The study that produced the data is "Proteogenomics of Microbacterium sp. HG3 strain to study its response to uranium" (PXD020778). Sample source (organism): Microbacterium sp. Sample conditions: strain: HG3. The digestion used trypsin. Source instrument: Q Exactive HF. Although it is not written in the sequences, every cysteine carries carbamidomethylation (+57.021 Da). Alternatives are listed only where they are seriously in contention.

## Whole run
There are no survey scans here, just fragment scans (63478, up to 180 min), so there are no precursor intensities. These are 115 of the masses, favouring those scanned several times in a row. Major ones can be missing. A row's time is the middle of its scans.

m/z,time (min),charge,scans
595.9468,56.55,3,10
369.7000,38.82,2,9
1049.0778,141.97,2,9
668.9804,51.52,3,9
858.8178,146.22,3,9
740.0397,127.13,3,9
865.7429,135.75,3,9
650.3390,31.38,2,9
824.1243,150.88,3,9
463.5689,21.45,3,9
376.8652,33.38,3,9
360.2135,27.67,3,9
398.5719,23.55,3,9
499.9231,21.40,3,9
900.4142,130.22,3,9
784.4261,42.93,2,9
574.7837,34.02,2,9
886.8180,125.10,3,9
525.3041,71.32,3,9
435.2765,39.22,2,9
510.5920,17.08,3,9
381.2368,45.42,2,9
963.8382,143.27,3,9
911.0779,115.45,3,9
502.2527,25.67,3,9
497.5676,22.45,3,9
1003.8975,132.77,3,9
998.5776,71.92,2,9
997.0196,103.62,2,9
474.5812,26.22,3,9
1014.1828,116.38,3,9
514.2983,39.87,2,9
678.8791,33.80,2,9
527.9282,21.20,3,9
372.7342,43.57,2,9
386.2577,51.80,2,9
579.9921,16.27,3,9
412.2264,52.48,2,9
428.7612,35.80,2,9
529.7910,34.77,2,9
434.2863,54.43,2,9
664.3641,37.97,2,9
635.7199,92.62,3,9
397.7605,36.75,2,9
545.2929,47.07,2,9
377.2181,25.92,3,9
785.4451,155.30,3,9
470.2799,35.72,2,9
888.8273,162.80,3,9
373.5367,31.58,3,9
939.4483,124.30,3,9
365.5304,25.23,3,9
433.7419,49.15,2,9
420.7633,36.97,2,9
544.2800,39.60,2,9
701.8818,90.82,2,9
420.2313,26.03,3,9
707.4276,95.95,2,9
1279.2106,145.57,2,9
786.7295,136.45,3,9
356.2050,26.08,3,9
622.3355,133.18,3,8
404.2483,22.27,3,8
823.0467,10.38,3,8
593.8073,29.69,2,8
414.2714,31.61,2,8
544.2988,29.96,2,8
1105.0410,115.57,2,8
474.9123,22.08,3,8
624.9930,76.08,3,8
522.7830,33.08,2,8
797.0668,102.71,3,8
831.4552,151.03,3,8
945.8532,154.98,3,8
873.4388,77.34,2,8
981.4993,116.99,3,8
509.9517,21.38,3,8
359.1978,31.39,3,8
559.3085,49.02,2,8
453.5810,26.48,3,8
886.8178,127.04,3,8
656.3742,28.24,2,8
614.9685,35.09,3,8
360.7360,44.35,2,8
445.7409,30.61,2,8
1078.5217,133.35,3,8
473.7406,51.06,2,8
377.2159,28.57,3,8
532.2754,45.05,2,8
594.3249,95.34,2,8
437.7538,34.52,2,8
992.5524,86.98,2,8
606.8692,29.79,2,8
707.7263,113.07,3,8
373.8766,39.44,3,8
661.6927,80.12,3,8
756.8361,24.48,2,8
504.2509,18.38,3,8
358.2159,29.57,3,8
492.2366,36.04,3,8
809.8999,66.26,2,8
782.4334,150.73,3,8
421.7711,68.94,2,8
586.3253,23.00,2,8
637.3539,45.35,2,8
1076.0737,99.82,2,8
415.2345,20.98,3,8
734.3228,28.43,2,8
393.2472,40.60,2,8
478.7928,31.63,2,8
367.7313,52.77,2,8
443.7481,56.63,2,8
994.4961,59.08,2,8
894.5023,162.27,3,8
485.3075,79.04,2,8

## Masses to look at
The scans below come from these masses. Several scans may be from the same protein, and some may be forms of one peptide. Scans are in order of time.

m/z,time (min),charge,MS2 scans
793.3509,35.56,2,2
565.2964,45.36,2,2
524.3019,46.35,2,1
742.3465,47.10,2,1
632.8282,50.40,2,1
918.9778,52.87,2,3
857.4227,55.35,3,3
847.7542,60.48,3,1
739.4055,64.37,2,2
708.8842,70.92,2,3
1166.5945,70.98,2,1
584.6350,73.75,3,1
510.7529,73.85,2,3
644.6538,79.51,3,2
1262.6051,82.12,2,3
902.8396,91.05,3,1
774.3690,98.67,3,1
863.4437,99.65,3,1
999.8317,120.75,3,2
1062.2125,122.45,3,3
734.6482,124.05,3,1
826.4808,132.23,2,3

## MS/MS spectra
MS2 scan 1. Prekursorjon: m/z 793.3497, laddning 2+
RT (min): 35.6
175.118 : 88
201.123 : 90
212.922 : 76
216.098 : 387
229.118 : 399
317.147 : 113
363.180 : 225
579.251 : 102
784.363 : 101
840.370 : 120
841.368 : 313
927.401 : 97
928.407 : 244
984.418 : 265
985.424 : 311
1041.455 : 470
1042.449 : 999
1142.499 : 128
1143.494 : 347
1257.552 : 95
Annotated peaks:
y11+: 1041.455
b2+: 229.118
int. TGG: 216.098
y10+ isotope: 985.424
y10+: 984.418
y3+: 363.180
y12+: 1142.499
y8+: 840.370
int. TNT: 317.147
y5+: 579.251
y9+: 927.401
a2+: 201.123
y1+: 175.118
Best candidate: LDTNTGGSGGFSEGMR
Assignment confidence: 0.99

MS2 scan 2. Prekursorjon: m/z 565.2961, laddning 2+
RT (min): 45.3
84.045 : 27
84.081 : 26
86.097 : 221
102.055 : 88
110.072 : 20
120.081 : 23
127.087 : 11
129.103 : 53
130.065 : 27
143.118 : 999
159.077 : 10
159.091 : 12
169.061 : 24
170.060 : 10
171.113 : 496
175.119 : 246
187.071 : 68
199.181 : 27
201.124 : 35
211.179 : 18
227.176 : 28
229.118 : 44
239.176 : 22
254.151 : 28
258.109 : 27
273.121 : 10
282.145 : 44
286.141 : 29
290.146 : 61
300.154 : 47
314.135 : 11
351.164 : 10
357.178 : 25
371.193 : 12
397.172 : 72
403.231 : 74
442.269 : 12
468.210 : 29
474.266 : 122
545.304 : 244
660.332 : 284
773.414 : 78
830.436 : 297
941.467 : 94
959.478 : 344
Annotated peaks:
a2+: 143.118
b2+: 171.113
y9+: 959.478
y8+: 830.436
y6+: 660.332
y1+: 175.119
y5+: 545.304
immonium L/I: 86.097
y4+: 474.266
y9-H2O+: 941.467
immonium E: 102.055
y7+: 773.414
y3+: 403.231
int. EG: 187.071
y2+: 290.146
b3+: 300.154
b3-H2O+: 282.145
int. VE: 229.118
int. VE-CO: 201.124
int. VEG: 286.141
int. DAA: 258.109
immonium E-H2O: 84.045
b4+: 357.178
int. EG-H2O: 169.061
int. LDAA: 371.193
y2-NH3+: 273.121
int. EG-CO: 159.077
Best candidate: AVEGLDAAIDR
Assignment confidence: 0.99
From: Methylisocitrate lyase (prpB, A0AAD3ZYM9, Microbacterium maritypicum)

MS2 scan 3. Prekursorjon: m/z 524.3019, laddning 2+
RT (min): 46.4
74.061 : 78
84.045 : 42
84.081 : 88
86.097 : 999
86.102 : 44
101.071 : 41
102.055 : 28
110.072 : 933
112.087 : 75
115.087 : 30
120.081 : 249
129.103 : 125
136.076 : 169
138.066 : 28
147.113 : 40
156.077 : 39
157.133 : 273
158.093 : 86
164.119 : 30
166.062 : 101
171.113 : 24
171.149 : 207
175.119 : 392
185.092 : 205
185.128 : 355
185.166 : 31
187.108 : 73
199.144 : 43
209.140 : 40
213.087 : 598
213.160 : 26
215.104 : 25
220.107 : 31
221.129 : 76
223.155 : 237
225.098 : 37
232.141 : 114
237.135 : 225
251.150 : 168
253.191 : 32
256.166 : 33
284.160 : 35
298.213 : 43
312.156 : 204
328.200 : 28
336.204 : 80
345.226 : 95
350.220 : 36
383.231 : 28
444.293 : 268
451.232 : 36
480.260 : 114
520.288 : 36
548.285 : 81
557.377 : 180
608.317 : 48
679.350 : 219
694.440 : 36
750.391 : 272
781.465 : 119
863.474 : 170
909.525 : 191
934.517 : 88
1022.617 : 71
Annotated peaks:
immonium L/I: 86.097
y1+: 175.119
b2+: 185.128
a2+: 157.133
y7+: 750.391
immonium F: 120.081
y6+: 679.350
y8+: 863.474
y4+: 480.260
y9+: 934.517
y1-NH3+: 158.093
immonium T: 74.061
immonium R-NH3: 112.087
y5+: 608.317
b3+: 298.213
immonium Q-NH3: 84.045
immonium Q: 101.071
int. ALA: 256.166
Best candidate: IALAAQGFTR
Assignment confidence: 0.99
From: Winged helix DNA-binding domain-containing protein (NMQ05_12155, A0ACD4B2U4, Microbacterium maritypicum)

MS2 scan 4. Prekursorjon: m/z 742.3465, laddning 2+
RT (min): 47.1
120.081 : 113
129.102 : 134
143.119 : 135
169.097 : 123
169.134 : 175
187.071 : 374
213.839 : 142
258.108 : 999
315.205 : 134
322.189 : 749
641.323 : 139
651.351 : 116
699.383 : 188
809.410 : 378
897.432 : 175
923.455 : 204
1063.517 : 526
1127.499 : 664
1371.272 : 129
Annotated peaks:
b3+: 258.108
y2+: 322.189
y10+: 1127.499
y10-CH4SO+: 1063.517
y7+: 809.410
b2+: 187.071
y8+: 923.455
y5+: 651.351
immonium F: 120.081
Best candidate: ADAVGM[Oxidation]NGTLTDFR
Assignment confidence: 0.99
From: Ketoacyl-ACP synthase III (NMQ05_08235, A0ACD4BAV6, Microbacterium maritypicum)

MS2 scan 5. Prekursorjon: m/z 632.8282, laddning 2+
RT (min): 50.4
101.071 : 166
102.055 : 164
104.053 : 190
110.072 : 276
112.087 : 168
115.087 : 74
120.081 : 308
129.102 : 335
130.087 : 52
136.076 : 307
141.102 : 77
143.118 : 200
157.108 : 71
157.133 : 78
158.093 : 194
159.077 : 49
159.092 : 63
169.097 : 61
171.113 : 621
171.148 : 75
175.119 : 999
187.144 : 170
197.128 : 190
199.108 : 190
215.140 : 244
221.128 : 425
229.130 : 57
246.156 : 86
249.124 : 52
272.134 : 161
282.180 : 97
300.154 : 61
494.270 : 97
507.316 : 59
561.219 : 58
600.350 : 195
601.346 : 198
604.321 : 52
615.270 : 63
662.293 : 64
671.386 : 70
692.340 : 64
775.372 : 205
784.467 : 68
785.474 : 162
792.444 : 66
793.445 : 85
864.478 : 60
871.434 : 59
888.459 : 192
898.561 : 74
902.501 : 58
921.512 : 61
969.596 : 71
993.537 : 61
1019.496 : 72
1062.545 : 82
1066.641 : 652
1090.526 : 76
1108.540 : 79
Annotated peaks:
y1+: 175.119
immonium F: 120.081
b6+: 775.372
y1-NH3+: 158.093
b7+: 888.459
immonium M: 104.053
immonium R-NH3: 112.087
immonium E: 102.055
b2+: 272.134
y2+: 246.156
a9+: 1062.545
y9+: 1108.540
b9+: 1090.526
b8+: 1019.496
y1-H2O+: 157.108
b5+: 662.293
y8+: 993.537
y7+: 864.478
b7-NH3+: 871.434
y2-NH3+: 229.130
Best candidate: RDENFLIMAR
Assignment confidence: 0.99
From: Methylisocitrate lyase (prpB, A0AAD3ZYM9, Microbacterium maritypicum)

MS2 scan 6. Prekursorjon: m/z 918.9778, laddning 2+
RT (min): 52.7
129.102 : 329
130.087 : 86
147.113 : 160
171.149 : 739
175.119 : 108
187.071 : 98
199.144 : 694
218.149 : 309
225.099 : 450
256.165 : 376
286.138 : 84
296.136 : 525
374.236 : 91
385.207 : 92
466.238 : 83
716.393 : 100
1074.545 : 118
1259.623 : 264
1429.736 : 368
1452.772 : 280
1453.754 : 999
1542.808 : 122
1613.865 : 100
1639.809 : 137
Annotated peaks:
a2+: 171.149
b2+: 199.144
b3+: 256.165
y1-H2O+: 129.102
y2+: 218.149
y1+: 147.113
int. GE: 187.071
b4+: 385.207
y4+: 374.236
y1-NH3+: 130.087
int. VGE: 286.138
Best candidate: VVGEPFSEERYGIGVAK
Assignment confidence: 0.90
Probably co-isolated: SHAIGLGQMNLHGYLAR [z=2] - y1+ 175.119, b2+ 225.099, b3+ 296.136, b5+ 466.238, y9+ 1074.545, b12+ 1259.623, y13+ 1429.736, y14+ 1542.808, y15+ 1613.865

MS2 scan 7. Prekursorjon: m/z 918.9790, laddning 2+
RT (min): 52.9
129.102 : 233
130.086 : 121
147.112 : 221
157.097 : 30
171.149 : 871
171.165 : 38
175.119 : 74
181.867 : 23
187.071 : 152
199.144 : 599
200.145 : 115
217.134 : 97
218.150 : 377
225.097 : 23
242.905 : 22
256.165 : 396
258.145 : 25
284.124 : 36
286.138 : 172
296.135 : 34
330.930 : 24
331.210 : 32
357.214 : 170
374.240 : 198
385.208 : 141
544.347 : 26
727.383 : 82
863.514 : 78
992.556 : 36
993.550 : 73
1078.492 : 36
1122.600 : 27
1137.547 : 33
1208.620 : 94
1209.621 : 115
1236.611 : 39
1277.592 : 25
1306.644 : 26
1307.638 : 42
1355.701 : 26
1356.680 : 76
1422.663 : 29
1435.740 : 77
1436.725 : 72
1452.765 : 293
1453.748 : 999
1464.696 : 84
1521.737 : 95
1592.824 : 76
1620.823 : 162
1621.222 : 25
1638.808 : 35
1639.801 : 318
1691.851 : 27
Same precursor as scan 6 and at about the same time. The peaks in common include that scan's b2+, b3+, b4+, y1+, y2+ and y4+.
Annotated peaks:
a2+: 171.149
b2+: 199.144
b3+: 256.165
y2+: 218.150
y13+: 1452.765
y1-H2O+: 129.102
y1+: 147.112
y4+: 374.240
int. VGE: 286.138
y4-NH3+: 357.214
y15-H2O+: 1620.823
int. GE: 187.071
b4+: 385.208
y1-NH3+: 130.086
y11+ isotope: 1209.621
y11+: 1208.620
y8+: 863.514
y13-NH3+: 1435.740
y9+: 992.556
int. GEP: 284.124
y15+: 1638.808
int. VG: 157.097
y6+: 544.347
y12+: 1355.701
Best candidate: VVGEPFSEERYGIGVAK
Assignment confidence: 0.99

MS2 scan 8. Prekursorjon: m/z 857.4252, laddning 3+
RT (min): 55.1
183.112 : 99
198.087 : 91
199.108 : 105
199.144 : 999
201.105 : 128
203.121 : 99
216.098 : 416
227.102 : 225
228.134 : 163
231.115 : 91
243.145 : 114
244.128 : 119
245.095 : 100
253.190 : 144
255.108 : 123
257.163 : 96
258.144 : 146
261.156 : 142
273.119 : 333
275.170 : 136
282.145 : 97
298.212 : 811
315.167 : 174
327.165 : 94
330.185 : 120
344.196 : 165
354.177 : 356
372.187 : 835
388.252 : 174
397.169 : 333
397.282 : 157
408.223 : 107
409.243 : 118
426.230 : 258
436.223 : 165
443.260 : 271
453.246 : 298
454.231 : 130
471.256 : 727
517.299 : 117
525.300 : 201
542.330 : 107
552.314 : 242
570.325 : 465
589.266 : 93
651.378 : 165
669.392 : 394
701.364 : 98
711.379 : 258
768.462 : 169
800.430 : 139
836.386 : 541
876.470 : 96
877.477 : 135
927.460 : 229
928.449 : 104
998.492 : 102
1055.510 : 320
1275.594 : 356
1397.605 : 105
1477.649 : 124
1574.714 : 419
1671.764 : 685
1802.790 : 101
Annotated peaks:
int. VV: 199.144
b4+: 372.187
int. VVV: 298.212
b5+: 471.256
y16+: 1671.764
y16++: 836.386
b6+: 570.325
y15+: 1574.714
int. SQ: 216.098
b7+: 669.392
y12+: 1275.594
b4-H2O+: 354.177
int. PPSD: 397.169
int. GSQ: 273.119
y10+: 1055.510
b5-H2O+: 453.246
a5+: 443.260
y6+: 711.379
b6-H2O+: 552.314
y8+: 927.460
int. SQV: 315.167
y3+: 388.252
b8+: 768.462
b7-H2O+: 651.378
int. QV: 228.134
int. VVVV: 397.282
y2-NH3+: 258.144
y2+: 275.170
b5-NH3+: 454.231
y14+: 1477.649
int. GSQ-H2O: 255.108
int. VVM: 330.185
b3+: 244.128
y4+: 517.299
a6+: 542.330
y9+: 998.492
y17+: 1802.790
int. VM-CO: 203.121
int. PPS: 282.145
y2-H2O+: 257.163
int. SQ-H2O: 198.087
int. VM: 231.115
Best candidate: VGSQVVVVMPPSDGYGASEGHELQK
Assignment confidence: 0.99

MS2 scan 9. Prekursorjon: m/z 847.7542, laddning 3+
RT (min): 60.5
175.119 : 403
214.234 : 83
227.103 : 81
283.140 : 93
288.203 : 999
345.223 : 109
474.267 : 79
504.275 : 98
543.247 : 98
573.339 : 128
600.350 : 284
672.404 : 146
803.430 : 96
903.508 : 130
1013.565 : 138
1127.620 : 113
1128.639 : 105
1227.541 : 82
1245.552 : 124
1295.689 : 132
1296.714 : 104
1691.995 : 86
Annotated peaks: no ion series assigned
Best candidate: not identified

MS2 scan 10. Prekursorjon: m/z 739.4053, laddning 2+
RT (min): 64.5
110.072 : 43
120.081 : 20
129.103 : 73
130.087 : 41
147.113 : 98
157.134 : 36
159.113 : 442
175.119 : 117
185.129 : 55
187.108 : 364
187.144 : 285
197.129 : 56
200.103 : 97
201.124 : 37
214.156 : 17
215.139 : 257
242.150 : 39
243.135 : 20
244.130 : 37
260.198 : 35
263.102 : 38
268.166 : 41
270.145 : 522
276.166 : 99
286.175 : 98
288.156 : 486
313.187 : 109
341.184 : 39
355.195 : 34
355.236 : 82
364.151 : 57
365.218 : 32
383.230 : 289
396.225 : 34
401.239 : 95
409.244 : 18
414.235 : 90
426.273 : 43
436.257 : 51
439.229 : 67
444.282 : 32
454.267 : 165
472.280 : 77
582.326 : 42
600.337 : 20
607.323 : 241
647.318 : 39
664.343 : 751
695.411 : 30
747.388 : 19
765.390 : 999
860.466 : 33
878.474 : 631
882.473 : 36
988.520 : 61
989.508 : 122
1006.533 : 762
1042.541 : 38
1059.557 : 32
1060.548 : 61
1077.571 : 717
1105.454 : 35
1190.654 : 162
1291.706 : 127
Annotated peaks:
y7+: 765.390
y9+: 1006.533
y6+: 664.343
y10+: 1077.571
y8+: 878.474
b3-H2O+: 270.145
b3+: 288.156
a2+: 159.113
b2+: 187.108
b4-H2O+: 383.230
int. TL-CO: 187.144
int. TL: 215.139
y5+: 607.323
b5-H2O+: 454.267
y11+: 1190.654
y12+: 1291.706
y9-NH3+: 989.508
y1+: 175.119
int. LAQ: 313.187
y2+: 276.166
int. TLA: 286.175
int. AQ: 200.103
b4+: 401.239
int. TLAQ: 414.235
b5+: 472.280
y3+: 439.229
y9-H2O+: 988.520
y10-NH3+: 1060.548
int. TL-H2O: 197.129
int. LA: 185.129
int. LAQL: 426.273
b6-H2O+: 582.326
int. TLA-H2O: 268.166
y6-NH3+: 647.318
int. QL: 242.150
int. VT: 201.124
int. LA-CO: 157.134
y8-H2O+: 860.466
y10-H2O+: 1059.557
a5+: 444.282
b7-H2O+: 695.411
b6+: 600.337
int. QL-CO: 214.156
Best candidate: SVTLAQLTGPAYTR
Assignment confidence: 0.99
From: Ketoacyl-ACP synthase III (NMQ05_08235, A0ACD4BAV6, Microbacterium maritypicum)

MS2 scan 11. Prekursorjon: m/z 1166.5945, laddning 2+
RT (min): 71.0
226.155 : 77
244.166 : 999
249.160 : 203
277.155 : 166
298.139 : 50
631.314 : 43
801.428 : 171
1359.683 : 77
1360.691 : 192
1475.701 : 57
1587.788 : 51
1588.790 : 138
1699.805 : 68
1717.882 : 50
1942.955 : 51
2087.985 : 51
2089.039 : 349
Annotated peaks: no ion series assigned
Best candidate: no confident match

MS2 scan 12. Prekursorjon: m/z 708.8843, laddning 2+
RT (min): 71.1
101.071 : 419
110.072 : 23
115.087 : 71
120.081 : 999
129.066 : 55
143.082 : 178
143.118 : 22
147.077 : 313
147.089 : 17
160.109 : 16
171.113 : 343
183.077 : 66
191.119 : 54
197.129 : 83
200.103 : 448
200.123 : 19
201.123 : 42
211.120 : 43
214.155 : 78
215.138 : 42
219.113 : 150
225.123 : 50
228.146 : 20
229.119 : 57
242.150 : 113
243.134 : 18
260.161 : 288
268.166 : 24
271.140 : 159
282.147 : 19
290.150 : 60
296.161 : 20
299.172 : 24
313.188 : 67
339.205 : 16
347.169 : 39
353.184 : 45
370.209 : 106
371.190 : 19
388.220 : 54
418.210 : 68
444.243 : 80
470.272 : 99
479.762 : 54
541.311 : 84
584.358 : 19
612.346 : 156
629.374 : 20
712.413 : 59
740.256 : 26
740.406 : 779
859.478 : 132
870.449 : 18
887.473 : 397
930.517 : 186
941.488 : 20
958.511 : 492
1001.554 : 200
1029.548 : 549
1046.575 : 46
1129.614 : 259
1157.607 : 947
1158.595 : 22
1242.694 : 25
Annotated peaks:
immonium F: 120.081
b11+: 1157.607
b7+: 740.406
b10+: 1029.548
b9+: 958.511
int. AQ: 200.103
immonium Q: 101.071
b8+: 887.473
int. LG: 171.113
y2+: 147.077
y3+: 260.161
a11+: 1129.614
a10+: 1001.554
a9+: 930.517
int. AA: 143.082
int. AAQ: 271.140
b6+: 612.346
int. FA: 219.113
a8+: 859.478
y3-H2O+: 242.150
y4-H2O+: 370.209
b4+: 470.272
b5+: 541.311
b8++: 444.243
int. AA-CO: 115.087
int. AAQF: 418.210
int. AQL: 313.188
int. FAA: 290.150
a7+: 712.413
y2-H2O+: 129.066
int. FA-CO: 191.119
b9++: 479.762
y4+: 388.220
int. LE-H2O: 225.123
b2-NH3+: 211.120
int. LE-CO: 215.138
int. AQF: 347.169
int. QLG: 299.172
int. LG-CO: 143.118
b2+: 228.146
b9-NH3+: 941.488
y4-NH3+: 371.190
int. LE: 243.134
b8-NH3+: 870.449
Best candidate: ARLEAAQFAAQLGA
Assignment confidence: 0.99

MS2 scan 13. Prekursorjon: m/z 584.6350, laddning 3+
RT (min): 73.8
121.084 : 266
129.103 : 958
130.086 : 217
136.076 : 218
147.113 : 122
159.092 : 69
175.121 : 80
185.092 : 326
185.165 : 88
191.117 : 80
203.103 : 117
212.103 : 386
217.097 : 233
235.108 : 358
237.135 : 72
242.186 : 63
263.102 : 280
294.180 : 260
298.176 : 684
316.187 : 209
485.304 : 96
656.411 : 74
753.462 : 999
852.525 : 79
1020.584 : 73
Annotated peaks: no ion series assigned
Best candidate: no confident match

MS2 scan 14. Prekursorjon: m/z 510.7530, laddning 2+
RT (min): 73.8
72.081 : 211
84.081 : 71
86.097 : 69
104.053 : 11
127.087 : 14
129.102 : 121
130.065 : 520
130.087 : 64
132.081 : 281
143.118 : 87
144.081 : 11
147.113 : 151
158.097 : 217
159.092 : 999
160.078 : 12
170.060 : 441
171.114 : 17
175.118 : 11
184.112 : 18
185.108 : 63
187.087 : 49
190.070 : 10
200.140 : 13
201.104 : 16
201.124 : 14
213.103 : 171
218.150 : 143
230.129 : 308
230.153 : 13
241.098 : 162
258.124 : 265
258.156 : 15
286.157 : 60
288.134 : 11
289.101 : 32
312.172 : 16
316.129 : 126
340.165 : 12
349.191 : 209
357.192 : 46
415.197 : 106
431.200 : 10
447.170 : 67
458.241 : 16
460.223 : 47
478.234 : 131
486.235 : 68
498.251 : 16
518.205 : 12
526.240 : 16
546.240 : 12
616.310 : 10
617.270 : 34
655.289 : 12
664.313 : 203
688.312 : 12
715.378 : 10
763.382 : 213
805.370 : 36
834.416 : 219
Annotated peaks:
immonium W: 159.092
a2+: 230.129
b2+: 258.124
y7+: 834.416
y6+: 763.382
immonium V: 72.081
y3+: 349.191
y5+: 664.313
y1+: 147.113
y2+: 218.150
y4+: 478.234
int. WE: 316.129
y1-H2O+: 129.102
int. VWE: 415.197
int. AV-CO: 143.118
immonium K-NH3: 84.081
int. AVWE: 486.235
int. WEM: 447.170
y1-NH3+: 130.087
int. VW: 286.157
y4-H2O+: 460.223
b3+: 357.192
int. AV: 171.114
y2-NH3+: 201.124
y2-H2O+: 200.140
int. WEMA: 518.205
int. VWEM: 546.240
immonium M: 104.053
int. WE-CO: 288.134
Best candidate: WAVWEMAK
Assignment confidence: 0.99
From: Ketoacyl-ACP synthase III (NMQ05_08235, A0ACD4BAV6, Microbacterium maritypicum)

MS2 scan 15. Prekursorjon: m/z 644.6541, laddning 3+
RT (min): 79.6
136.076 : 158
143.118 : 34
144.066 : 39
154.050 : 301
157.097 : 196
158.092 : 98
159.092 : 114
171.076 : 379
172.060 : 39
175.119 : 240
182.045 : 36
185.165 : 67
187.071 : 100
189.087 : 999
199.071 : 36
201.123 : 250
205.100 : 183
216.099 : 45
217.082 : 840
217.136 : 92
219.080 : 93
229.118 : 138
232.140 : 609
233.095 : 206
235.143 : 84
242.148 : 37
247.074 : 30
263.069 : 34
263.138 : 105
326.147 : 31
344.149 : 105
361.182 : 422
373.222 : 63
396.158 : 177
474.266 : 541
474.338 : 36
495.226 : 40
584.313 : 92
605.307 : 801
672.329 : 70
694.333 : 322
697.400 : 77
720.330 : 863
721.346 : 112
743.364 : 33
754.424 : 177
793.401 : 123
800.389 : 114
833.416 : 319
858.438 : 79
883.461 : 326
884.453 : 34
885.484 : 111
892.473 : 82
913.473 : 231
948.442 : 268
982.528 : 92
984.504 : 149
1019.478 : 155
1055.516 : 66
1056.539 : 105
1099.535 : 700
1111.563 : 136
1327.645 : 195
Annotated peaks:
a2+: 189.087
y6+: 720.330
b2+: 217.082
y5+: 605.307
b11+: 1099.535
y2+: 232.140
y4+: 474.266
y3+: 361.182
y7+: 833.416
y8+: 948.442
int. DL-CO: 201.123
y1+: 175.119
b9+: 913.473
b13+: 1327.645
y9+: 1019.478
b10+: 984.504
int. DL: 229.118
b8+: 800.389
int. EG: 187.071
y1-NH3+: 158.092
int. DM-CO: 219.080
y16++: 858.438
b6+: 672.329
int. AGL: 242.148
b2-H2O+: 199.071
b7+: 743.364
int. DM: 247.074
Best candidate: SEEGLRAGLADLDMIEGR
Assignment confidence: 0.99
Probably co-isolated: TMYVVPFSMGR [z=2] - b2+ 233.095, b3+ 396.158, b4+ 495.226, y6+ 694.333, y7+ 793.401, y8+ 892.473

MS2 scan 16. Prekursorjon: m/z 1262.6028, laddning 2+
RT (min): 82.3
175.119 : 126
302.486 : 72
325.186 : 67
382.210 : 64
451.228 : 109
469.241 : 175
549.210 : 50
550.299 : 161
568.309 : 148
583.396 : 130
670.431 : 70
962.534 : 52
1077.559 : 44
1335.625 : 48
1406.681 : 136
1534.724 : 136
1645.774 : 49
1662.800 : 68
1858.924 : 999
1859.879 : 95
Annotated peaks: no ion series assigned
Best candidate: none found

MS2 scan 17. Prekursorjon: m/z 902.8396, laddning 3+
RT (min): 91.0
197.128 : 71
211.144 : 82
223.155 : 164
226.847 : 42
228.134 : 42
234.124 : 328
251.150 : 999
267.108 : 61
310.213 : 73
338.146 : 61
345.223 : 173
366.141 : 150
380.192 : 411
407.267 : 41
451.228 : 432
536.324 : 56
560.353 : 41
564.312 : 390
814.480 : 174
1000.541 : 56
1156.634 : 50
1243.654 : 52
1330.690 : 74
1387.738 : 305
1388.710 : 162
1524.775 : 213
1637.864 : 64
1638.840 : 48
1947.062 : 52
Annotated peaks:
b2+: 251.150
b4+: 451.228
b3+: 380.192
b5+: 564.312
y15+: 1387.738
y16+: 1524.775
y8+: 814.480
y3+: 345.223
a2+: 223.155
int. LP: 211.144
y14+: 1330.690
int. LPV: 310.213
int. PV: 197.128
y17+: 1637.864
int. HEA: 338.146
int. HE: 267.108
y10+: 1000.541
y20+: 1947.062
y13+: 1243.654
y12+: 1156.634
int. GVA: 228.134
int. PLVLH: 560.353
int. LPVP: 407.267
Best candidate: LHEALPVPLVLHGSSGVADAVIADAVR
Assignment confidence: 0.99
From: Class II fructose-bisphosphate aldolase (NMQ05_00595, A0ACD4B6E3, Microbacterium maritypicum)

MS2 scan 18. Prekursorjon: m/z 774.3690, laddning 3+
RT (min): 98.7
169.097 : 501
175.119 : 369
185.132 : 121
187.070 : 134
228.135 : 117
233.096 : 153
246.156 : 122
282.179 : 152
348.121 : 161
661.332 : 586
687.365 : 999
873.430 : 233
Annotated peaks:
y6+: 687.365
int. PA: 169.097
y1+: 175.119
y8+: 873.430
b3+: 348.121
b2+: 233.096
int. DA: 187.070
y2+: 246.156
Best candidate: MTDLPAIVDADTGFGEPMNVAR with an M+1 precursor
Assignment confidence: 0.90
From: Methylisocitrate lyase (prpB, A0AAD3ZYM9, Microbacterium maritypicum)

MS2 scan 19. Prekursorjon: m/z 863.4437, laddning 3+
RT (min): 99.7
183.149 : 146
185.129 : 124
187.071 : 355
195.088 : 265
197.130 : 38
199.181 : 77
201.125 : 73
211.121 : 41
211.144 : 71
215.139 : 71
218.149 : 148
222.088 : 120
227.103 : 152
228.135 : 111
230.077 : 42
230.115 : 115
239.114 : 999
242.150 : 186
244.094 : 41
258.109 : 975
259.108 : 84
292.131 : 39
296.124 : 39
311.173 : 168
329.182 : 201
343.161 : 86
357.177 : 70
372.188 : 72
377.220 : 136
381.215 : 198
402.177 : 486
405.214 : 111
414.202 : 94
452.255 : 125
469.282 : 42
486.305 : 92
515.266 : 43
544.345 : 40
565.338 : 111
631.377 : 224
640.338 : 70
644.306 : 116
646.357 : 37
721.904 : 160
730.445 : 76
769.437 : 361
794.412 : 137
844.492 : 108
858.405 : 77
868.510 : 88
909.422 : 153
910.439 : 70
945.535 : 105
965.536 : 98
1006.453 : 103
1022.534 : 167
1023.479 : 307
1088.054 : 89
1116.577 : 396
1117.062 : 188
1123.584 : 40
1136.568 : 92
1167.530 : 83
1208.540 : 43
Annotated peaks:
b3+: 258.109
y20++: 1116.577
y6+: 769.437
b2+: 187.071
a4+: 329.182
y18++: 1022.534
y12++: 721.904
a3+: 230.115
int. AVG: 228.135
b5+: 414.202
y4+: 486.305
y19++: 1088.054
y7+: 868.510
int. DAVG: 343.161
b4+: 357.177
b18++: 910.439
y4-NH3+: 469.282
Best candidate: ADAVGMNGTLTDFRDGVVPWPTLR
Assignment confidence: 0.90
From: Ketoacyl-ACP synthase III (NMQ05_08235, A0ACD4BAV6, Microbacterium maritypicum)

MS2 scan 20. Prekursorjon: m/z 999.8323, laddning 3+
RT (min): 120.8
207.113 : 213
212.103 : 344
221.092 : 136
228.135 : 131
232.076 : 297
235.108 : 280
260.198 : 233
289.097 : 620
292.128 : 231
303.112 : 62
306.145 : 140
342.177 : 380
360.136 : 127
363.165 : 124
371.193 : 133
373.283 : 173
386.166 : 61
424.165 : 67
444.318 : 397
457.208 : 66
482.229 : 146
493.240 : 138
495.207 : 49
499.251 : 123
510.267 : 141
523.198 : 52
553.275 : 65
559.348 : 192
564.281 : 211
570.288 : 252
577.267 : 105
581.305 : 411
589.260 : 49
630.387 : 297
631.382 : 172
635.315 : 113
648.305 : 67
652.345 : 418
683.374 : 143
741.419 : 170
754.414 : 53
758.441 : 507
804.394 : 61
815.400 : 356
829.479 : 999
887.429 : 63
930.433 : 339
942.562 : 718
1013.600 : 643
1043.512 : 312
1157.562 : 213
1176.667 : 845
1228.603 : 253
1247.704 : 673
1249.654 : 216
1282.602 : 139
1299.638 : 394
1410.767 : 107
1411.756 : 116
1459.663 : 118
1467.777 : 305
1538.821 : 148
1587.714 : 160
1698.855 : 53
Annotated peaks:
y8+: 829.479
y11+: 1176.667
y9+: 942.562
y12+: 1247.704
y10+: 1013.600
int. CAG: 289.097
y7+: 758.441
b8+: 652.345
b7+: 581.305
y4+: 444.318
b14+: 1299.638
b4+: 342.177
b9+: 815.400
int. NP: 212.103
b10+: 930.433
b11+: 1043.512
y14+: 1467.777
int. AC: 232.076
y6+: 630.387
int. AY: 235.108
b13+: 1228.603
y2+: 260.198
int. AGY: 292.128
int. AY-CO: 207.113
b12+: 1157.562
b7-NH3+: 564.281
y5+: 559.348
y3+: 373.283
y7-NH3+: 741.419
b17+: 1587.714
y15+: 1538.821
b6+: 510.267
int. AAY: 306.145
b14-NH3+: 1282.602
b6-NH3+: 493.240
int. GY: 221.092
int. ADAL: 371.193
b3+: 228.135
int. ACAG: 360.136
int. AGYA: 363.165
b15+: 1459.663
b8-NH3+: 635.315
y13+: 1410.767
int. AAC: 303.112
int. AQAD: 386.166
y16+: 1698.855
int. PAAAYD: 589.260
Best candidate: VGANPAAAYDINAACAGYAYAIAQADALIK
Assignment confidence: 0.99
From: Ketoacyl-ACP synthase III (NMQ05_08235, A0ACD4BAV6, Microbacterium maritypicum)

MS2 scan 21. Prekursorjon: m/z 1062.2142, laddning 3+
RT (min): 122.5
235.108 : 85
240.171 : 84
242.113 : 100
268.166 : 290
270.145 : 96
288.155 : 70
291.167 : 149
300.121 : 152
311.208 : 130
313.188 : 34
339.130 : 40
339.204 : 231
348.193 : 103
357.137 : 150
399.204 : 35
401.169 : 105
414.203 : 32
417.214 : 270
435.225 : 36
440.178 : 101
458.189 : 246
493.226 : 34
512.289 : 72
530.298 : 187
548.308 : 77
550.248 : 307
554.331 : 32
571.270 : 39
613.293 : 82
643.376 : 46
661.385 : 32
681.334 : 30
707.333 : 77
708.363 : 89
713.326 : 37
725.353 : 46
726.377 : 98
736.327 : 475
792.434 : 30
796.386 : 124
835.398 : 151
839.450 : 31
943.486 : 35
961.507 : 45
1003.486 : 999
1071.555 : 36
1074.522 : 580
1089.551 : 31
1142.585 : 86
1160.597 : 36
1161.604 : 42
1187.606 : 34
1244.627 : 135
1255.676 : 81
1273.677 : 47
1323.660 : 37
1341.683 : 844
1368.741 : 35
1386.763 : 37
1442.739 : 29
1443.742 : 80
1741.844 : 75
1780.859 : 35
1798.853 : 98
Annotated peaks:
y10+: 1003.486
y14+: 1341.683
y11+: 1074.522
y7+: 736.327
y6+: 550.248
int. IGP: 268.166
b4-H2O+: 417.214
int. PGIA: 339.204
b5-H2O+: 530.298
int. PSD: 300.121
y8+: 835.398
y3+: 291.167
y13+: 1244.627
int. PSDT: 401.169
int. ISF: 348.193
int. GPS: 242.113
y19+: 1798.853
b3-H2O+: 270.145
b13-H2O+: 1142.585
int. SF: 235.108
b14-H2O+: 1255.676
b5+: 548.308
y18+: 1741.844
b3+: 288.155
b14+: 1273.677
b6-H2O+: 643.376
b10+: 961.507
b13+ isotope: 1161.604
y14-H2O+: 1323.660
b15+: 1386.763
b13+: 1160.597
b12-H2O+: 1071.555
b4+: 435.225
b10-H2O+: 943.486
y19-H2O+: 1780.859
y5+: 493.226
y12+: 1187.606
int. GAAL: 313.188
b12+: 1089.551
y15+: 1442.739
Best candidate: SISFLLGDGAGAALIGPSDTPGIAPAVWGSDGSK
Assignment confidence: 0.99
From: a variant or close relative of Ketoacyl-ACP synthase III (NMQ05_08235, A0ACD4BAV6, Microbacterium maritypicum)

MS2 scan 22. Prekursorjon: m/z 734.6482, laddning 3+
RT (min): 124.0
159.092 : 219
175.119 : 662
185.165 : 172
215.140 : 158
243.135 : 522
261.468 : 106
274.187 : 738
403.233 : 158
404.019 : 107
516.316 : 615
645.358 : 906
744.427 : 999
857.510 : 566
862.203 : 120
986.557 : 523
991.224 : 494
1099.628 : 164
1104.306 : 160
Annotated peaks: no ion series assigned
Best candidate: none found

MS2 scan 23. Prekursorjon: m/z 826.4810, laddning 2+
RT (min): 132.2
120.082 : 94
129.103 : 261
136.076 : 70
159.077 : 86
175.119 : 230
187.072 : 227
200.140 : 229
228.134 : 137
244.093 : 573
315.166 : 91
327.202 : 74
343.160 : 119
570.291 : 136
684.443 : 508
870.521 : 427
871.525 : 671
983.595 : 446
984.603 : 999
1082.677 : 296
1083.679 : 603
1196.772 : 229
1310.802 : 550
Annotated peaks:
b3+: 244.093
y6+: 684.443
y8+: 983.595
y7+: 870.521
y9+: 1082.677
y1+: 175.119
int. NL-CO: 200.140
b2+: 187.072
int. NL: 228.134
b6+: 570.291
b4+: 343.160
a4+: 315.166
a2+: 159.077
int. VNL: 327.202
Best candidate: DAGVNLVIWPVSLLR
Assignment confidence: 0.99
From: Methylisocitrate lyase (prpB, A0AAD3ZYM9, Microbacterium maritypicum)

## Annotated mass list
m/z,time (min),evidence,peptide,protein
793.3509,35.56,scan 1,LDTNTGGSGGFSEGMR,-
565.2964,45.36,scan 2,AVEGLDAAIDR,prpB
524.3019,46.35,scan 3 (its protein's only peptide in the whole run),IALAAQGFTR,Winged helix DNA-binding domain-containing protein (A0ACD4B2U4) (rests on one peptide)
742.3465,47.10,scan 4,ADAVGM[Oxidation]NGTLTDFR,Ketoacyl-ACP synthase III (A0ACD4BAV6)
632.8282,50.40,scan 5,RDENFLIMAR,prpB
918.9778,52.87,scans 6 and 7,VVGEPFSEERYGIGVAK,-
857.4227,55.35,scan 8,VGSQVVVVMPPSDGYGASEGHELQK,-
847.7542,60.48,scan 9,not assigned,-
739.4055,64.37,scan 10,SVTLAQLTGPAYTR,Ketoacyl-ACP synthase III (A0ACD4BAV6)
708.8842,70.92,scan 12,ARLEAAQFAAQLGA,-
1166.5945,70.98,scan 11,not assigned,-
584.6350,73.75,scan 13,not assigned,-
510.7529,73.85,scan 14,WAVWEMAK,Ketoacyl-ACP synthase III (A0ACD4BAV6)
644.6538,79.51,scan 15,SEEGLRAGLADLDMIEGR,-
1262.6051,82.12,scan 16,not assigned,-
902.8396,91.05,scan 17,LHEALPVPLVLHGSSGVADAVIADAVR,Class II fructose-bisphosphate aldolase (A0ACD4B6E3)
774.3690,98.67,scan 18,MTDLPAIVDADTGFGEPMNVAR with an M+1 precursor,prpB
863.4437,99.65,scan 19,ADAVGMNGTLTDFRDGVVPWPTLR,Ketoacyl-ACP synthase III (A0ACD4BAV6)
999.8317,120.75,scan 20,VGANPAAAYDINAACAGYAYAIAQADALIK,Ketoacyl-ACP synthase III (A0ACD4BAV6)
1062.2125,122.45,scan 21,SISFLLGDGAGAALIGPSDTPGIAPAVWGSDGSK,a variant or close relative of Ketoacyl-ACP synthase III (A0ACD4BAV6)
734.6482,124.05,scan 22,not assigned,-
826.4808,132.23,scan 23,DAGVNLVIWPVSLLR,prpB

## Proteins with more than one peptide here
- Scans 2, 5, 18 and 23: 4 peptides of Methylisocitrate lyase (prpB, A0AAD3ZYM9, Microbacterium maritypicum). These scans cover residues 81-102, 152-161, 166-176 and 230-244 of its 300 residues.
- Scans 4, 10, 14, 19, 20 and 21: 6 peptides of Ketoacyl-ACP synthase III (NMQ05_08235, A0ACD4BAV6, Microbacterium maritypicum) or of its close relatives.